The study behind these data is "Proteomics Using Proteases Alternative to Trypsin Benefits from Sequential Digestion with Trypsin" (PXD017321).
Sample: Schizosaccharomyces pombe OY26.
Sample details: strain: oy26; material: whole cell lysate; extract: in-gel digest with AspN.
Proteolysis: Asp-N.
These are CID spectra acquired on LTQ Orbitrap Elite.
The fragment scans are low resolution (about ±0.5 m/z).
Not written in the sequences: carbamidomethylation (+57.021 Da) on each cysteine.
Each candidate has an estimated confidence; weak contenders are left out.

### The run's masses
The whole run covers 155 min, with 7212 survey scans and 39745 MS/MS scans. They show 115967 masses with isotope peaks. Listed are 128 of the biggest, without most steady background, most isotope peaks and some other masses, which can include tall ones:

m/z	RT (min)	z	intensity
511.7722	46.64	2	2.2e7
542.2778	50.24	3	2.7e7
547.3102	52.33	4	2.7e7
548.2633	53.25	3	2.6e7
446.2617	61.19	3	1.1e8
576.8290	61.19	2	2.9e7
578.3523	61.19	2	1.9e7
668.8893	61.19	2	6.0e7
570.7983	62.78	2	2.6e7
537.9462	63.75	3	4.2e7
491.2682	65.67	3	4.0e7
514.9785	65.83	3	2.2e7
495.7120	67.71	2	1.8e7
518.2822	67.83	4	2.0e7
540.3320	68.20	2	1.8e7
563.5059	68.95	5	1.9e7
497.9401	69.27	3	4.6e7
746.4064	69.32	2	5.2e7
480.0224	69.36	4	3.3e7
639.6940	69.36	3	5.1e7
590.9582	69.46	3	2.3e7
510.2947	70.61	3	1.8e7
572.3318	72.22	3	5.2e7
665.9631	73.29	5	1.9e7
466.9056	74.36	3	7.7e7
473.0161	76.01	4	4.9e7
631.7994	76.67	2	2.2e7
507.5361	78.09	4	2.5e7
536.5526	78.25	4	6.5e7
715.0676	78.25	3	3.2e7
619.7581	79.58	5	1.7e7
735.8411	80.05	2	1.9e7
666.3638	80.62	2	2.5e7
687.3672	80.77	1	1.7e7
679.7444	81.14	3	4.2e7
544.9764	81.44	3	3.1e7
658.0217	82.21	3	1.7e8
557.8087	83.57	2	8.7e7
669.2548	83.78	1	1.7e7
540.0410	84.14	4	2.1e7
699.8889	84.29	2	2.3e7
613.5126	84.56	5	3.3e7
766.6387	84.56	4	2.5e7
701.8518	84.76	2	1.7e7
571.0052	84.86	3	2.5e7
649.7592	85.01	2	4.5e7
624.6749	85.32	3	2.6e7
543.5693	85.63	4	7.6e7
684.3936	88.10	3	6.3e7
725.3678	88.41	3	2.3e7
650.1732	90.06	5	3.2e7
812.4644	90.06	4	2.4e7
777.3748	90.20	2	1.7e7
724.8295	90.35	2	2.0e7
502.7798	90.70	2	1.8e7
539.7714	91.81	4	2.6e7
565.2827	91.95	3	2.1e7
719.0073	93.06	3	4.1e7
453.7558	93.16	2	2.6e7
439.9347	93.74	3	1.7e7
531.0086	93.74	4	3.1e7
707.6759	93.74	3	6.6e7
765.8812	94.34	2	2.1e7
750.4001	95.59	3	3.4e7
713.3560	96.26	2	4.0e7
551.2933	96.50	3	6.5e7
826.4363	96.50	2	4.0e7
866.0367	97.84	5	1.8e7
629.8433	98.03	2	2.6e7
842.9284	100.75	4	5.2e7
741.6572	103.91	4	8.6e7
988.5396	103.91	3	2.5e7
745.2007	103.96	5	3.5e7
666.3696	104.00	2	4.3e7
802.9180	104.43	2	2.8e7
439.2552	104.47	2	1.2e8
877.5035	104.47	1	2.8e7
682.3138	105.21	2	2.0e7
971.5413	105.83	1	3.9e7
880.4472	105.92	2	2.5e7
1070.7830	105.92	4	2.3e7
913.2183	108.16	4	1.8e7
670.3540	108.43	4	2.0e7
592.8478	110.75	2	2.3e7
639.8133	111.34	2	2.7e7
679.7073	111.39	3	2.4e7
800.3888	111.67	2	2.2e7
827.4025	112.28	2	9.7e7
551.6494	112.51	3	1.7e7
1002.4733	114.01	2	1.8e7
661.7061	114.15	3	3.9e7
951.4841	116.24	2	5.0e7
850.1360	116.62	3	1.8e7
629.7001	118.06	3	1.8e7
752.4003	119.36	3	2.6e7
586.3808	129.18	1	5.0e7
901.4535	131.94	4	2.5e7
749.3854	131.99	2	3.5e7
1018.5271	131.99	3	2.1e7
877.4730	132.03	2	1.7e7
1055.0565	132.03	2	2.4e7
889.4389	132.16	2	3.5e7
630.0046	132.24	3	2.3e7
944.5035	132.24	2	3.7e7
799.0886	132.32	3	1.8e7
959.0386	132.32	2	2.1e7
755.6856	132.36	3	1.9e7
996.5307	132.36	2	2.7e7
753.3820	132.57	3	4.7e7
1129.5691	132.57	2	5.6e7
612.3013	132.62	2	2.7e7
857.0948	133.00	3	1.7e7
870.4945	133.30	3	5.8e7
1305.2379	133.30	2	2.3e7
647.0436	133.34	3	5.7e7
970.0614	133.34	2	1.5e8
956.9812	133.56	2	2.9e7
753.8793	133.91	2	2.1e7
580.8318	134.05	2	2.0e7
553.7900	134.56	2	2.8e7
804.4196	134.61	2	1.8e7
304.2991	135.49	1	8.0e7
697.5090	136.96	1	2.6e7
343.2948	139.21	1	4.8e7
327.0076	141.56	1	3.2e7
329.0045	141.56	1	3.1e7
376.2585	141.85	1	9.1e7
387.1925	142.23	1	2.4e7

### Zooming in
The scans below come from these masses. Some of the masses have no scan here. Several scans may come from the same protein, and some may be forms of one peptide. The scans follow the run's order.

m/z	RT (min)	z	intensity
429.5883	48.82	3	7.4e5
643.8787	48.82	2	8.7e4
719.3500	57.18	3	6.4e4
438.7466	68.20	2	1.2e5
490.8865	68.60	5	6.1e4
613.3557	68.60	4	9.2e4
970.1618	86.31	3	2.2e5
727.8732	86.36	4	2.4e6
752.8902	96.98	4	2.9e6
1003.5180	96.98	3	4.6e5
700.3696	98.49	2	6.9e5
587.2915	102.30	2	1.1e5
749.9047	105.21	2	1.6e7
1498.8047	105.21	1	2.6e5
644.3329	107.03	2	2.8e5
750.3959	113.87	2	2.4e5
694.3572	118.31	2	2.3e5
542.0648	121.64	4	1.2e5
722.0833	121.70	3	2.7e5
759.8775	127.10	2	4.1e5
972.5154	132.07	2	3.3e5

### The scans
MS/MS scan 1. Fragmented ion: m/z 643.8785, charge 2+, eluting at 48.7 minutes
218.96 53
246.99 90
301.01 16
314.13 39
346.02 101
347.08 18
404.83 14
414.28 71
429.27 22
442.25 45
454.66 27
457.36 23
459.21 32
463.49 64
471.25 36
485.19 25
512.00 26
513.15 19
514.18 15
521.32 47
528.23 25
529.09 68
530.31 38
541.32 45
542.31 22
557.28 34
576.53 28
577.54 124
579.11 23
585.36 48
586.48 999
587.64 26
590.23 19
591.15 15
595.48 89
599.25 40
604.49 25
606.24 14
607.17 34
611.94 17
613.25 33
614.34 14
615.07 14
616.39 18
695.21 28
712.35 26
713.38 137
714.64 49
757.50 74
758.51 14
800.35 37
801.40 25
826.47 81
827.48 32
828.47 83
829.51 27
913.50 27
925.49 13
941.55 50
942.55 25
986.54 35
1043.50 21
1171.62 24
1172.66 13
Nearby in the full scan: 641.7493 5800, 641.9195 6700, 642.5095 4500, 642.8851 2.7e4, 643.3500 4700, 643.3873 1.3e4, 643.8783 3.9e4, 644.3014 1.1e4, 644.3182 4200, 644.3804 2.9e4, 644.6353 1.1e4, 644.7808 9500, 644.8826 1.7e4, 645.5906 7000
Fragment annotation: y4 (429.27); y5 +K (557.28); y7 +TV (757.50); y8 +A (828.47); y9 +L (941.55); y9 2+ (471.25); b2 +DM (246.99); b3 +V (346.02); b4 +L (459.21); b9 (986.54); b10 +G (1043.50); b6-H2O (613.25); b7-H2O (712.35); a2 (218.96); y11-H2O 2+ or b11-H2O 2+ (577.54); y11 2+ or b11 2+ (586.48); b6-H2O M+1 (614.34); y7 M+1 (758.51); y8 M+1 (829.51); y9 M+1 (942.55)
Leading candidate: DMVLATVKKGKP
Conf.: 0.99
From: Large ribosomal subunit protein uL14A (rpl2301, P0CT60)

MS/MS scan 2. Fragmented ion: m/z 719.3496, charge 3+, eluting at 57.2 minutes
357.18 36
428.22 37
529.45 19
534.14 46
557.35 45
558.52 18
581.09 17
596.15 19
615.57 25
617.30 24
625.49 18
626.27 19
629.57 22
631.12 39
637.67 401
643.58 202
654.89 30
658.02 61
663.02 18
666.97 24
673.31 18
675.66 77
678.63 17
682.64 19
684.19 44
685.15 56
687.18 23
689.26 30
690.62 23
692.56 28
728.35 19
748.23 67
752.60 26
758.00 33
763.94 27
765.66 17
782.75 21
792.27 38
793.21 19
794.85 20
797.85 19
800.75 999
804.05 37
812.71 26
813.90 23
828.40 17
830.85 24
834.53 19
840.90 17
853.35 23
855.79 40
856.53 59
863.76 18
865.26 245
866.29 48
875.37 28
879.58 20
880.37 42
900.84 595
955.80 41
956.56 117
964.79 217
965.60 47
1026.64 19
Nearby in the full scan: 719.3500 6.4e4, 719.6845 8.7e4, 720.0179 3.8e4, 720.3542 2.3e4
Fragment annotation: y11 2+ (629.57); y12 2+ +G (658.02); y15 2+ +PST (800.75); y16 2+ +E (865.26); y17 2+ +A (900.84); y18 2+ +Q (964.79); y18 3+ (643.58); b3 +DIQ (357.18); b4 +A (428.22)
Leading candidate: DIQAEPSTGTLENKSSKTYS
Conf.: 0.90
From: Uncharacterized protein C16H5.12c (SPBC16H5.12c, O42947)

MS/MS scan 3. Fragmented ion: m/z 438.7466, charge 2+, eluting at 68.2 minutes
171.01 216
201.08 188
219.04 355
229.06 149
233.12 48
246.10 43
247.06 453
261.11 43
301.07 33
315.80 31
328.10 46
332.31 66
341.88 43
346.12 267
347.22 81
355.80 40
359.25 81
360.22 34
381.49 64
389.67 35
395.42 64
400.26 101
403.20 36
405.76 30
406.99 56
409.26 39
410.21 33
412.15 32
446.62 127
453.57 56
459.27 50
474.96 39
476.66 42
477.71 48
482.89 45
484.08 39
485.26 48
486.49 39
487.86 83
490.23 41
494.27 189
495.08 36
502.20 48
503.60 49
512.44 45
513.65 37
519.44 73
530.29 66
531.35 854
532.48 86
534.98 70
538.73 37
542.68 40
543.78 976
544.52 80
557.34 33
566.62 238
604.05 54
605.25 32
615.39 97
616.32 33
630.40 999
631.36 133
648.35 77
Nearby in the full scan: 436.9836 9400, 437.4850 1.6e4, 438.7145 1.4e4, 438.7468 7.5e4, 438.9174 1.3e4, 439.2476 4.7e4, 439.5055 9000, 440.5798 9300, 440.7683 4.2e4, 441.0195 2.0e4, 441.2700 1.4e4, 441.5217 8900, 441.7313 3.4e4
Compared with scan 1, the neutral mass is about 410.26 Da lighter. Recurring here: scan 1's b2, b3 and b4. Shifted by that mass: scan 1's y7 to 347.22 (y3 here), y9 to 531.35 (y5 here).
Fragment annotation: y2 +VK (246.10); y3 +T (347.22); y5 +LA (531.35); y6 +V (630.40); b2 +DM (247.06); b3 +V (346.12); b4 +L (459.27); b5 +A (530.29); y4-H2O (400.26); b2-H2O (229.06); b3-H2O (328.10); a2 (219.04); y5 M+1 (532.48)
Leading candidate: DMVLATVK
Conf.: 0.99
From: Large ribosomal subunit protein uL14A (rpl2301, P0CT60)

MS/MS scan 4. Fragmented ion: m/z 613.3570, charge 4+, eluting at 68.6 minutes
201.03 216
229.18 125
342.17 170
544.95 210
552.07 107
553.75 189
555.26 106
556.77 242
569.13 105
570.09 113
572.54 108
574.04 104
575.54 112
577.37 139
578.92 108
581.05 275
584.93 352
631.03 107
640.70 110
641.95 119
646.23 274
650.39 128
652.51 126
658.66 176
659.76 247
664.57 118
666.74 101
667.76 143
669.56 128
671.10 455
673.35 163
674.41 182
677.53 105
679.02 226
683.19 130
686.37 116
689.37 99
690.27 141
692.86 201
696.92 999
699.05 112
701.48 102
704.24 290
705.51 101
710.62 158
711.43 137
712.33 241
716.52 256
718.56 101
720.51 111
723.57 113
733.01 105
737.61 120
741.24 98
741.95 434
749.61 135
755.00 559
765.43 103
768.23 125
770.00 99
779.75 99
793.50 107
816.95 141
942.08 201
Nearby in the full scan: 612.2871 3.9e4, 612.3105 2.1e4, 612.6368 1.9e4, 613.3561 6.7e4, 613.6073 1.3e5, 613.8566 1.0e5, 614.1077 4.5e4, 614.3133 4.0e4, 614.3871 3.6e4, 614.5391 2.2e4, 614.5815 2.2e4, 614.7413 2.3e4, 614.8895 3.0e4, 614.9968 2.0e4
Fragment annotation: y6 (646.23); y7 +F (793.50); y14 2+ (768.23); y18 3+ (671.10); b2 +DL (229.18); b3 +L (342.17); b13 2+ (701.48); b14 2+ +K (765.43); b20 3+ (755.00); a2 (201.03)
Leading candidate: DLLVKSYPNGKVSKKFSELKIG
Conf.: 0.98
From: NADH-cytochrome b5 reductase 1 (cbr1, O74557)

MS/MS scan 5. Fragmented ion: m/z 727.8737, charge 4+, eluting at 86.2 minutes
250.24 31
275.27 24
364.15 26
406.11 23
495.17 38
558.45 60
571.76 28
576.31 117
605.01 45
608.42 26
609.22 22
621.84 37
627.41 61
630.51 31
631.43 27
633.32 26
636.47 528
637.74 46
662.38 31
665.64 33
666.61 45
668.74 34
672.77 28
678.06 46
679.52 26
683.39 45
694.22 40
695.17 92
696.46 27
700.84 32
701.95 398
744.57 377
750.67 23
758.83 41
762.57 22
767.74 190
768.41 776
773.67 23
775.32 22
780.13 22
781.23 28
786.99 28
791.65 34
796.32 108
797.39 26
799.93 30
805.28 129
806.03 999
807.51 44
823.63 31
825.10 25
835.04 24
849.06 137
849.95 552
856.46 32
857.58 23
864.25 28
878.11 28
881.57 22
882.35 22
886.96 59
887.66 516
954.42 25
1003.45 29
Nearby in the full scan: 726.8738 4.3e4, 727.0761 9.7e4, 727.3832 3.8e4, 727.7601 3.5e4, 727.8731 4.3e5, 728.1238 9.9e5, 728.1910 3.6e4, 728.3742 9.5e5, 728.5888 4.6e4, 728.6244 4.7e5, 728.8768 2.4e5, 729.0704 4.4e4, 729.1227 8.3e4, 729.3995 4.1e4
Fragment annotation: y3 +NCA (364.15); y4 +M (495.17); y5 +I (608.42); y7 +QA (807.51); y9 +PV (1003.45); b6 (627.41); b18 3+ (636.47); b22 3+ or b8-H2O (767.74)
Leading candidate: [+42.0106]-SRGRGAASGTKYRMTLGLPVQAIMNCA
Conf.: 0.90
From: Large ribosomal subunit protein uL14A (rpl2301, P0CT60)

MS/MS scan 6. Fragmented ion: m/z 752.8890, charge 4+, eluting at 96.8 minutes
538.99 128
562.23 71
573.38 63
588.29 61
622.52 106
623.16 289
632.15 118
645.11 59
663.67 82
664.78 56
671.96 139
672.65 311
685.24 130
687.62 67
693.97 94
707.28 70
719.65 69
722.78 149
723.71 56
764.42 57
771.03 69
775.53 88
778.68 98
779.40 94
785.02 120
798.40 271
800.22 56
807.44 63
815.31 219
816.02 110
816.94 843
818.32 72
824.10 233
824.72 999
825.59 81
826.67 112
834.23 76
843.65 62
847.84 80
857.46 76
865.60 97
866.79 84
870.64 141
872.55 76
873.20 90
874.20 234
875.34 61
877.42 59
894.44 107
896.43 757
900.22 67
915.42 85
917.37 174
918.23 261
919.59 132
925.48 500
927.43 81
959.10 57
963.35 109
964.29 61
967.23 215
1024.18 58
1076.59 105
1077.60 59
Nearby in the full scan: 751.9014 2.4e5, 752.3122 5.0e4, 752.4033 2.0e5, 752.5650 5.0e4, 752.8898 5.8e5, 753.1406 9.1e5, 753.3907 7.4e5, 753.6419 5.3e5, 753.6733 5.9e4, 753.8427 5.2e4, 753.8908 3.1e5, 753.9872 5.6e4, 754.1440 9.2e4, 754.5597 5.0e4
Fragment annotation: y6 (562.23); y13 2+ (671.96); y14 2+ +T (722.78); y16 2+ +FG (824.72); y17 2+ +V (874.20); y18 2+ +S (917.37); b6 (573.38); b9 +NLY (963.35); b10 +I (1076.59); b10 2+ (538.99); b23 3+ (816.94); b26 3+ +PAA (896.43); b27 3+ +S (925.48); y9-H2O or y27 3+ (927.43); y19 2+ or b19-H2O 2+ (967.23); b9 M+1 (964.29); b10 M+1 (1077.60)
Leading candidate: DNSGAKNLYIVSVFGTGARLNRLPAASCG
Conf.: 0.99
From: Large ribosomal subunit protein uL14A (rpl2301, P0CT60)

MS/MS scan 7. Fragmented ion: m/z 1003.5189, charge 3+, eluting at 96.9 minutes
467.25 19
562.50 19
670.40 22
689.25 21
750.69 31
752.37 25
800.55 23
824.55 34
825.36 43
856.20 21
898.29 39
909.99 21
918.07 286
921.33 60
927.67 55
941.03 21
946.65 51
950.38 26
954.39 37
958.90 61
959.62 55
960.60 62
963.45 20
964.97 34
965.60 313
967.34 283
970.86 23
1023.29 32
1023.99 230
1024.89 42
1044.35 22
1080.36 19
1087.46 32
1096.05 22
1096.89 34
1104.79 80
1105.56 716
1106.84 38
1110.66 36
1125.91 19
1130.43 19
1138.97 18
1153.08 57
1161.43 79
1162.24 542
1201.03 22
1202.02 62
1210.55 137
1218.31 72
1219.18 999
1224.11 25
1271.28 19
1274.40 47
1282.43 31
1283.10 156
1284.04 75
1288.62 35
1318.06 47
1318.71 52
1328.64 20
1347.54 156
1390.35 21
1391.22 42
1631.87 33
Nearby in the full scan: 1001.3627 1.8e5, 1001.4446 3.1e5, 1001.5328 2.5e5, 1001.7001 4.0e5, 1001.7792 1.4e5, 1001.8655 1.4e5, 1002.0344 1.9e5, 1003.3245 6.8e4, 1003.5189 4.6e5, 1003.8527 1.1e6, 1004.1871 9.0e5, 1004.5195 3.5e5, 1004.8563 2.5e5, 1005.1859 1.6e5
Fragment annotation: y16 2+ (824.55); y21 2+ (1105.56); y24 2+ +KNL (1283.10); y27 2+ +SGA (1390.35); y28 3+ +N (965.60); b8 (800.55); b9 +Y (963.45); b23 2+ (1224.11); y23-NH3 2+ (1210.55); y19 2+ or b19-H2O 2+ (967.34)
Leading candidate: DNSGAKNLYIVSVFGTGARLNRLPAASCG
Conf.: 0.90
From: Large ribosomal subunit protein uL14A (rpl2301, P0CT60)

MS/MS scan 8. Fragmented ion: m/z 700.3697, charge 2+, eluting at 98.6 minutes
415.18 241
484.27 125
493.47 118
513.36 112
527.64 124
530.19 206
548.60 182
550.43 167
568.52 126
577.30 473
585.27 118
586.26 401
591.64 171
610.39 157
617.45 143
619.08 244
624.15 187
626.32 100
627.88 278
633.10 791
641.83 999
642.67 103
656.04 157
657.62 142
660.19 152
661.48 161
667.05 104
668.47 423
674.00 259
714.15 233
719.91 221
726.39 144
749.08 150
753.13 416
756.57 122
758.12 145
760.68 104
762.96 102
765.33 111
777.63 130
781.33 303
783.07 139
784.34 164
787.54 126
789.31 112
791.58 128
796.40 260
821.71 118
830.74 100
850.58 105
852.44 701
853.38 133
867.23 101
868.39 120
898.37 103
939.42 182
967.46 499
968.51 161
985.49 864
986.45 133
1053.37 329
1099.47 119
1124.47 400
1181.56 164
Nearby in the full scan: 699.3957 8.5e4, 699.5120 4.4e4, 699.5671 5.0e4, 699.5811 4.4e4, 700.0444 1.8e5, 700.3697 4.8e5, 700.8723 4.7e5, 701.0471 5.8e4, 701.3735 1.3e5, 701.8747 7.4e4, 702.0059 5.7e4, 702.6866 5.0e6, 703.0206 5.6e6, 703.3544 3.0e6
Fragment annotation: y7 (619.08); y10 +PRI (985.49); y10 2+ (493.47); y11 2+ +W (586.26); b3 +DLW (415.18); b5 +PR (668.47); b6 +I (781.33); b7 +A (852.44); b8 +S (939.42); b9 +N (1053.37); b10 +A (1124.47); b11 +G (1181.56); b12 2+ +T (641.83); a4 or y10-H2O 2+ (484.27); b7 M+1 (853.38); y10 M+1 (986.45)
Leading candidate: DLWPRIASNAGTV
Conf.: 0.99
From: Large ribosomal subunit protein uL14A (rpl2301, P0CT60)

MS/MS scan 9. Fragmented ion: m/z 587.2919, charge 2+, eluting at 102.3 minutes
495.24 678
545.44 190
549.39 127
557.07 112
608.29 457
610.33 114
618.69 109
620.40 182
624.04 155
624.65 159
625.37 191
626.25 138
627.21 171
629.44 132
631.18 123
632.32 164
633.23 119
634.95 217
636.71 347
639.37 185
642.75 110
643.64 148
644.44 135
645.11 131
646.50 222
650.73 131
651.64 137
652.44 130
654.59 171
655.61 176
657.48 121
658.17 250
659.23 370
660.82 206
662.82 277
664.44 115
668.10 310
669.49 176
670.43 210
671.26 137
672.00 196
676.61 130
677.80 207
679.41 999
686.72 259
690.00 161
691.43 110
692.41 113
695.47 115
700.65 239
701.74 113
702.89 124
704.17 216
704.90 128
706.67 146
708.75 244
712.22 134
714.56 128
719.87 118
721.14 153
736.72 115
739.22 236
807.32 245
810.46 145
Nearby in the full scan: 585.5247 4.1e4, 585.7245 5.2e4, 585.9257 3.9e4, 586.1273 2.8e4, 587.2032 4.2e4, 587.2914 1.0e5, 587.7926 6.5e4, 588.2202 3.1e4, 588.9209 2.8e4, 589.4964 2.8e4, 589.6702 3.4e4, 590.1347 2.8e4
Fragment annotation: y5 (608.29); y7 +QA (807.32); b8 (810.46); y4 or b5 (495.24); y6 or b7 (679.41)
Leading candidate: GLPVQAIMNCA
Conf.: 0.95
From: Large ribosomal subunit protein uL14A (rpl2301, P0CT60)

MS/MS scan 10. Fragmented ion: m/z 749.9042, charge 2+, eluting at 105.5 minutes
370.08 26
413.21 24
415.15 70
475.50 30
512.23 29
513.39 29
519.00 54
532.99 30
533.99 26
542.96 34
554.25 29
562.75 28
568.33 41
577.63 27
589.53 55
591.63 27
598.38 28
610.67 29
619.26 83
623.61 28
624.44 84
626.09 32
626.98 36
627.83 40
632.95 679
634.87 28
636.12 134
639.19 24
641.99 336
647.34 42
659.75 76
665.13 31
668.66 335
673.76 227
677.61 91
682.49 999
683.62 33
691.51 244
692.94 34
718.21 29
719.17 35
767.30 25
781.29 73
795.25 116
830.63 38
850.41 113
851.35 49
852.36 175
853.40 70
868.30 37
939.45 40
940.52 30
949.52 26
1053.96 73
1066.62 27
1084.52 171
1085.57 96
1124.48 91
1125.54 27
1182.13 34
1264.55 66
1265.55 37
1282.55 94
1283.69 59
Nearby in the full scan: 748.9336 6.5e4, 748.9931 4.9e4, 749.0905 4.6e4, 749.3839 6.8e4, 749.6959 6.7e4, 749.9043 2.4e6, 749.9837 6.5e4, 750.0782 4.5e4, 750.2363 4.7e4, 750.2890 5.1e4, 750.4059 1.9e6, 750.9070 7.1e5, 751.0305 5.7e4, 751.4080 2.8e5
Against scan 8, this peptide measures about 99.07 Da heavier. Recurring here: scan 8's b3, b6, b7, b8, b10 and b12 2+. Shifted by that mass, divided by the ion's charge: scan 8's y7 to 718.21 (y8 here), y10 to 1084.52 (y11 here), y11 2+ to 636.12 (y12 2+ here).
Fragment annotation: y7 (647.34); y8 +A (718.21); y11 +PRI (1084.52); y12 2+ +W (636.12); b3 +DLW (415.15); b4 +P (512.23); b6 +RI (781.29); b7 +A (852.36); b8 +S (939.45); b10 +NA (1124.48); b12 +GT (1282.55); b12 2+ (641.99); b13 2+ +V (691.51); b12-H2O (1264.55); b12-H2O 2+ (632.95); b13-H2O 2+ (682.49); b7 M+1 (853.40); b8 M+1 (940.52); y11 M+1 (1085.57); b10 M+1 (1125.54); b12 M+1 (1283.69)
Leading candidate: DLWPRIASNAGTVV
Conf.: 0.99
From: Large ribosomal subunit protein uL14A (rpl2301, P0CT60)

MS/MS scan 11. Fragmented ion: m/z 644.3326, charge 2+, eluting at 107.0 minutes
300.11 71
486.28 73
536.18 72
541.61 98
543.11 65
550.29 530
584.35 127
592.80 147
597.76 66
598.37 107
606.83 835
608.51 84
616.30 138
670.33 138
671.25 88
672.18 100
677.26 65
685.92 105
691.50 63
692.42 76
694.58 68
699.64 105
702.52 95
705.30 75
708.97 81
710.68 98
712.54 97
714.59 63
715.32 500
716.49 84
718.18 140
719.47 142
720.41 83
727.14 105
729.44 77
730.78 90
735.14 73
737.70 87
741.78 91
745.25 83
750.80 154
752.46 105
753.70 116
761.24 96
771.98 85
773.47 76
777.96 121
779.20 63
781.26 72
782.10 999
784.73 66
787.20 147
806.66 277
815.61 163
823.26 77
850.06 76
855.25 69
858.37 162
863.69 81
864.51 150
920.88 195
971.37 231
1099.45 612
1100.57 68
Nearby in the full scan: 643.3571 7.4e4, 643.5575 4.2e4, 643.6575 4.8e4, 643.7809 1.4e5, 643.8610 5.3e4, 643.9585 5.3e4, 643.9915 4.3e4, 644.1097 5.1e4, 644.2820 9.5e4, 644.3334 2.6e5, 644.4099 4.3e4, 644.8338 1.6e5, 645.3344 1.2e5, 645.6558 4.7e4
Fragment annotation: y5 (543.11); b6 (745.25); b7 +L (858.37); b8 +L (971.37); b9 +Q (1099.45); b9 2+ (550.29); b10 2+ +I (606.83); y3-NH3 (300.11); b6-H2O (727.14); b9 M+1 (1100.57)
Leading candidate: DELHSYLLQIG
Conf.: 0.85
From: Uncharacterized protein C16H5.12c (SPBC16H5.12c, O42947)

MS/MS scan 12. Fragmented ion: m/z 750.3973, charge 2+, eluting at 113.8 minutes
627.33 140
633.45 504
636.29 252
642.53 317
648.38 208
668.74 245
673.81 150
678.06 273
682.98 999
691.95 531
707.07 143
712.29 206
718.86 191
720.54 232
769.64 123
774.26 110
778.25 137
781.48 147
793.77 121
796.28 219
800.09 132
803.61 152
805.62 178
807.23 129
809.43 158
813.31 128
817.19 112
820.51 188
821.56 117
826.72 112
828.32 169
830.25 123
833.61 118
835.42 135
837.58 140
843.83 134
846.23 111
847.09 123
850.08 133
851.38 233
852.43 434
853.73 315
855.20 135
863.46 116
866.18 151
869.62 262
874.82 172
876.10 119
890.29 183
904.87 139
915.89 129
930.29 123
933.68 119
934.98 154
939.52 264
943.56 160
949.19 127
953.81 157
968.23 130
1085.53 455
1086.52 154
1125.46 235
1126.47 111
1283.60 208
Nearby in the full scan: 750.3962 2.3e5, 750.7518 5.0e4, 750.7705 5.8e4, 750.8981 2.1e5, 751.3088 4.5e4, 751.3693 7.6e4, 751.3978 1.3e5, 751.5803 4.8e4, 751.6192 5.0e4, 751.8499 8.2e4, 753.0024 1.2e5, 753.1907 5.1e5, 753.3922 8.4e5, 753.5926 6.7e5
Against scan 10, this peptide measures about 0.99 Da heavier. Shared peaks include scan 10's b6, b7, b8 and b13 2+.
Fragment annotation: y7 (648.38); y11 (1085.53); b6 (781.48); b7 +A (852.43); b8 +S (939.52); b10 +N[+0.9840]A (1125.46); b12 +GT (1283.60); b12 2+ (642.53); b13 2+ +V (691.95); b7-NH3 (835.42); y11 M+1 (1086.52); b10 M+1 (1126.47)
Leading candidate: DLWPRIASN[+0.9840]AGTVV
Conf.: 0.95
From: Large ribosomal subunit protein uL14A (rpl2301, P0CT60)

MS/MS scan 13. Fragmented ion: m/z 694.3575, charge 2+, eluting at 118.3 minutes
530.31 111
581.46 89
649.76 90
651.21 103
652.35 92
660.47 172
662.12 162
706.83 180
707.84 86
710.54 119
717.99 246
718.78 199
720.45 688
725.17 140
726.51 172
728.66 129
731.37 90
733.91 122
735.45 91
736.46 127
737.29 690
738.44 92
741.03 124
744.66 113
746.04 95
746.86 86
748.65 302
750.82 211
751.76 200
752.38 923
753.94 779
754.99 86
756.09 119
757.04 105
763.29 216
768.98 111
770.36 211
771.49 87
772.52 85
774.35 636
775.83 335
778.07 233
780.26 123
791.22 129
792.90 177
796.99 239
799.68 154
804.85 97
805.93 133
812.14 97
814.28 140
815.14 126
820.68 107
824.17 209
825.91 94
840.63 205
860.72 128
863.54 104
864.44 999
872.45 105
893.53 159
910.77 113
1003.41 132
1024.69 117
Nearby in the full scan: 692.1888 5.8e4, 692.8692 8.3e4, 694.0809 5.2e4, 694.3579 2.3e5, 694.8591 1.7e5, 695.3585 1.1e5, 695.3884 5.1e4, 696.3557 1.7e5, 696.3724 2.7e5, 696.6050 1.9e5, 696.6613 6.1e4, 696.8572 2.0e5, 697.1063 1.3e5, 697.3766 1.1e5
Fragment annotation: y9 (1003.41); b6 (581.46); b9 +QAI (893.53); b10 +M (1024.69)
Leading candidate: TLGLPVQAIMNCA
Conf.: 0.40
From: Large ribosomal subunit protein uL14A (rpl2301, P0CT60), if the peptide is right

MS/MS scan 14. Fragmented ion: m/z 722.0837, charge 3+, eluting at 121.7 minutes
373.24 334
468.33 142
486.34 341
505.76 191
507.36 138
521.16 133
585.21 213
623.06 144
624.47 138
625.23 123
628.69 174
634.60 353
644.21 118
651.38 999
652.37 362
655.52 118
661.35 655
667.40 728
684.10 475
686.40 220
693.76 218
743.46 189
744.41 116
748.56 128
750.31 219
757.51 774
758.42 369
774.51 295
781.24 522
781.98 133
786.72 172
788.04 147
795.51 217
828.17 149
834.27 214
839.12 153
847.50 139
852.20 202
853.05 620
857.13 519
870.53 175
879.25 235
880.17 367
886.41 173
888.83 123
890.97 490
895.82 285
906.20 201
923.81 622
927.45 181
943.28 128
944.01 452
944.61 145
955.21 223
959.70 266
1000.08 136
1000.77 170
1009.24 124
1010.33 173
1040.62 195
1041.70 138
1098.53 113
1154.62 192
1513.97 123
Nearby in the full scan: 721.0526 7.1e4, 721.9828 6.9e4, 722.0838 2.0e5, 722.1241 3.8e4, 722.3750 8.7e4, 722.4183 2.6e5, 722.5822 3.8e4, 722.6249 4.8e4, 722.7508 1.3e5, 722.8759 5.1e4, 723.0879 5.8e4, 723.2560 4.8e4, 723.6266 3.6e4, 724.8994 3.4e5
Fragment annotation: y5 (651.38); y6 +V (750.31); y8 +PY (1010.33); y15 2+ (839.12); y16 2+ +I (895.82); y17 2+ +K (959.70); y18 3+ +M (684.10); b5 (644.21); b7 +LL (870.53); b8 +G (927.45); b9 +L (1040.62); b9 2+ (521.16); b11 +GG (1154.62); b14 +PYV (1513.97); b17 2+ +PFK (944.01); b18 2+ +L (1000.08); b18 3+ (667.40); b14-H2O 2+ (748.56); y8 2+ or b14 3+ (505.76); b6 or b14 2+ (757.51); y5 M+1 (652.37); b9 M+1 (1041.70)
Leading candidate: DMKIRLLGLGGPYVPFKLF
Conf.: 0.99
From: Uncharacterized protein C16H5.12c (SPBC16H5.12c, O42947)

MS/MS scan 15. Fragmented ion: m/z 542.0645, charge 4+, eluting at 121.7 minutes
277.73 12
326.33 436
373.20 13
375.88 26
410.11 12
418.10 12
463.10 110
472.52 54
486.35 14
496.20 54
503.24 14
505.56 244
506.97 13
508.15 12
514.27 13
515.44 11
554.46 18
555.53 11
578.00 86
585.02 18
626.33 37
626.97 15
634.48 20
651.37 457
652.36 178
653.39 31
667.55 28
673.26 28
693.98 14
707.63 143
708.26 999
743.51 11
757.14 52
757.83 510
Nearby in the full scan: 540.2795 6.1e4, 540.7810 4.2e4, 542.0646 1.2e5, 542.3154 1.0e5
Fragment annotation: y5 (651.37); y5 2+ (326.33); y6 2+ +V (375.88); b11 2+ (578.00); b13 2+ +PY (708.26); b13 3+ (472.52); b14 2+ +V (757.83); b14 3+ (505.56); y5-NH3 (634.48); y5 M+1 (652.36)
Leading candidate: DMKIRLLGLGGPYVPFKLF as its M+1 isotope
Conf.: 0.90
From: Uncharacterized protein C16H5.12c (SPBC16H5.12c, O42947)

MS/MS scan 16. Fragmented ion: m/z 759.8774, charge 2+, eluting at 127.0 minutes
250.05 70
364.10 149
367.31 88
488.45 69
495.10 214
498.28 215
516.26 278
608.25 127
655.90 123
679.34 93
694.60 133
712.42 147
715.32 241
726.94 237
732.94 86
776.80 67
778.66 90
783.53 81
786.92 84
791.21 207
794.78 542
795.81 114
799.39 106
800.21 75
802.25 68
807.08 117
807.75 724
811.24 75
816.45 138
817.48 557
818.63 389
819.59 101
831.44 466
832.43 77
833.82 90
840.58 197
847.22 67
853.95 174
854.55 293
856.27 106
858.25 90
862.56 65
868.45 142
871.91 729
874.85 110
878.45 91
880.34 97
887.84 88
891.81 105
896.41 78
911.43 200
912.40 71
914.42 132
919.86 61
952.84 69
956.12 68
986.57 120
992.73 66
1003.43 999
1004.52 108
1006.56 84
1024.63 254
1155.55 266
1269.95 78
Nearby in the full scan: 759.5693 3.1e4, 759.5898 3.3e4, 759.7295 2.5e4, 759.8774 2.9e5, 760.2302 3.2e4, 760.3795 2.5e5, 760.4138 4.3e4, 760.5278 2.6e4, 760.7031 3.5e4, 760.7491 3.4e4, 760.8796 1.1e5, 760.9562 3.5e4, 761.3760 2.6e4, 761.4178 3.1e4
Relative to scan 5, this peptide measures about 1389.73 Da lighter. Recurring here: scan 5's y3, y4, y5 and y9.
Fragment annotation: y2 +CA (250.05); y3 +N (364.10); y4 +M (495.10); y5 +I (608.25); y6 +A (679.34); y9 +PVQ (1003.43); b5 (516.26); b7 +PV (712.42); b8 +Q (840.58); b9 +A (911.43); b10 +I (1024.63); b5-H2O (498.28); b10-H2O (1006.56); b11 or y11-H2O (1155.55); b9 M+1 (912.40); y9 M+1 (1004.52)
Leading candidate: MTLGLPVQAIMNCA
Conf.: 0.99
From: Large ribosomal subunit protein uL14A (rpl2301, P0CT60)

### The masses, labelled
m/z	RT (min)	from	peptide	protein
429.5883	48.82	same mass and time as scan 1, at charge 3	DMVLATVKKGKP	rpl2301
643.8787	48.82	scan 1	DMVLATVKKGKP	rpl2301
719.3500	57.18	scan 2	DIQAEPSTGTLENKSSKTYS	SPBC16H5.12c
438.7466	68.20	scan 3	DMVLATVK	rpl2301
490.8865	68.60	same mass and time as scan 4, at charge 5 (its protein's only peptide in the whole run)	DLLVKSYPNGKVSKKFSELKIG	cbr1 (rests on one peptide)
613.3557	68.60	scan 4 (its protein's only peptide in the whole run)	DLLVKSYPNGKVSKKFSELKIG	cbr1 (rests on one peptide)
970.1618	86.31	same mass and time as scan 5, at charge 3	[+42.0106]-SRGRGAASGTKYRMTLGLPVQAIMNCA	rpl2301
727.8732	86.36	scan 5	[+42.0106]-SRGRGAASGTKYRMTLGLPVQAIMNCA	rpl2301
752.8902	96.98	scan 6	DNSGAKNLYIVSVFGTGARLNRLPAASCG	rpl2301
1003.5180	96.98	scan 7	DNSGAKNLYIVSVFGTGARLNRLPAASCG	rpl2301
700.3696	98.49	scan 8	DLWPRIASNAGTV	rpl2301
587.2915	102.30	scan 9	GLPVQAIMNCA	rpl2301
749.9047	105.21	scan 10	DLWPRIASNAGTVV	rpl2301
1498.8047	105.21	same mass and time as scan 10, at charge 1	DLWPRIASNAGTVV	rpl2301
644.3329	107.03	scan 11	DELHSYLLQIG	SPBC16H5.12c
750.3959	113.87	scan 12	DLWPRIASN[+0.9840]AGTVV	rpl2301
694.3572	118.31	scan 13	TLGLPVQAIMNCA (only a guess)	rpl2301, if the peptide is right
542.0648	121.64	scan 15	DMKIRLLGLGGPYVPFKLF as its M+1 isotope	SPBC16H5.12c
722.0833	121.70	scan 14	DMKIRLLGLGGPYVPFKLF	SPBC16H5.12c
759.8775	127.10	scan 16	MTLGLPVQAIMNCA	rpl2301
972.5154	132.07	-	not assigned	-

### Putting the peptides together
- Scans 1, 3, 5, 6, 7, 8, 9, 10, 12 and 16: 8 peptides of Large ribosomal subunit protein uL14A (rpl2301, P0CT60). These scans cover residues 2-69 and 126-139 of its 139 residues. Scan 13 may belong here too.
- Scans 2, 11, 14 and 15: 3 peptides of Uncharacterized protein C16H5.12c (SPBC16H5.12c, O42947). These scans cover residues 9-28 and 187-216 of its 737 residues.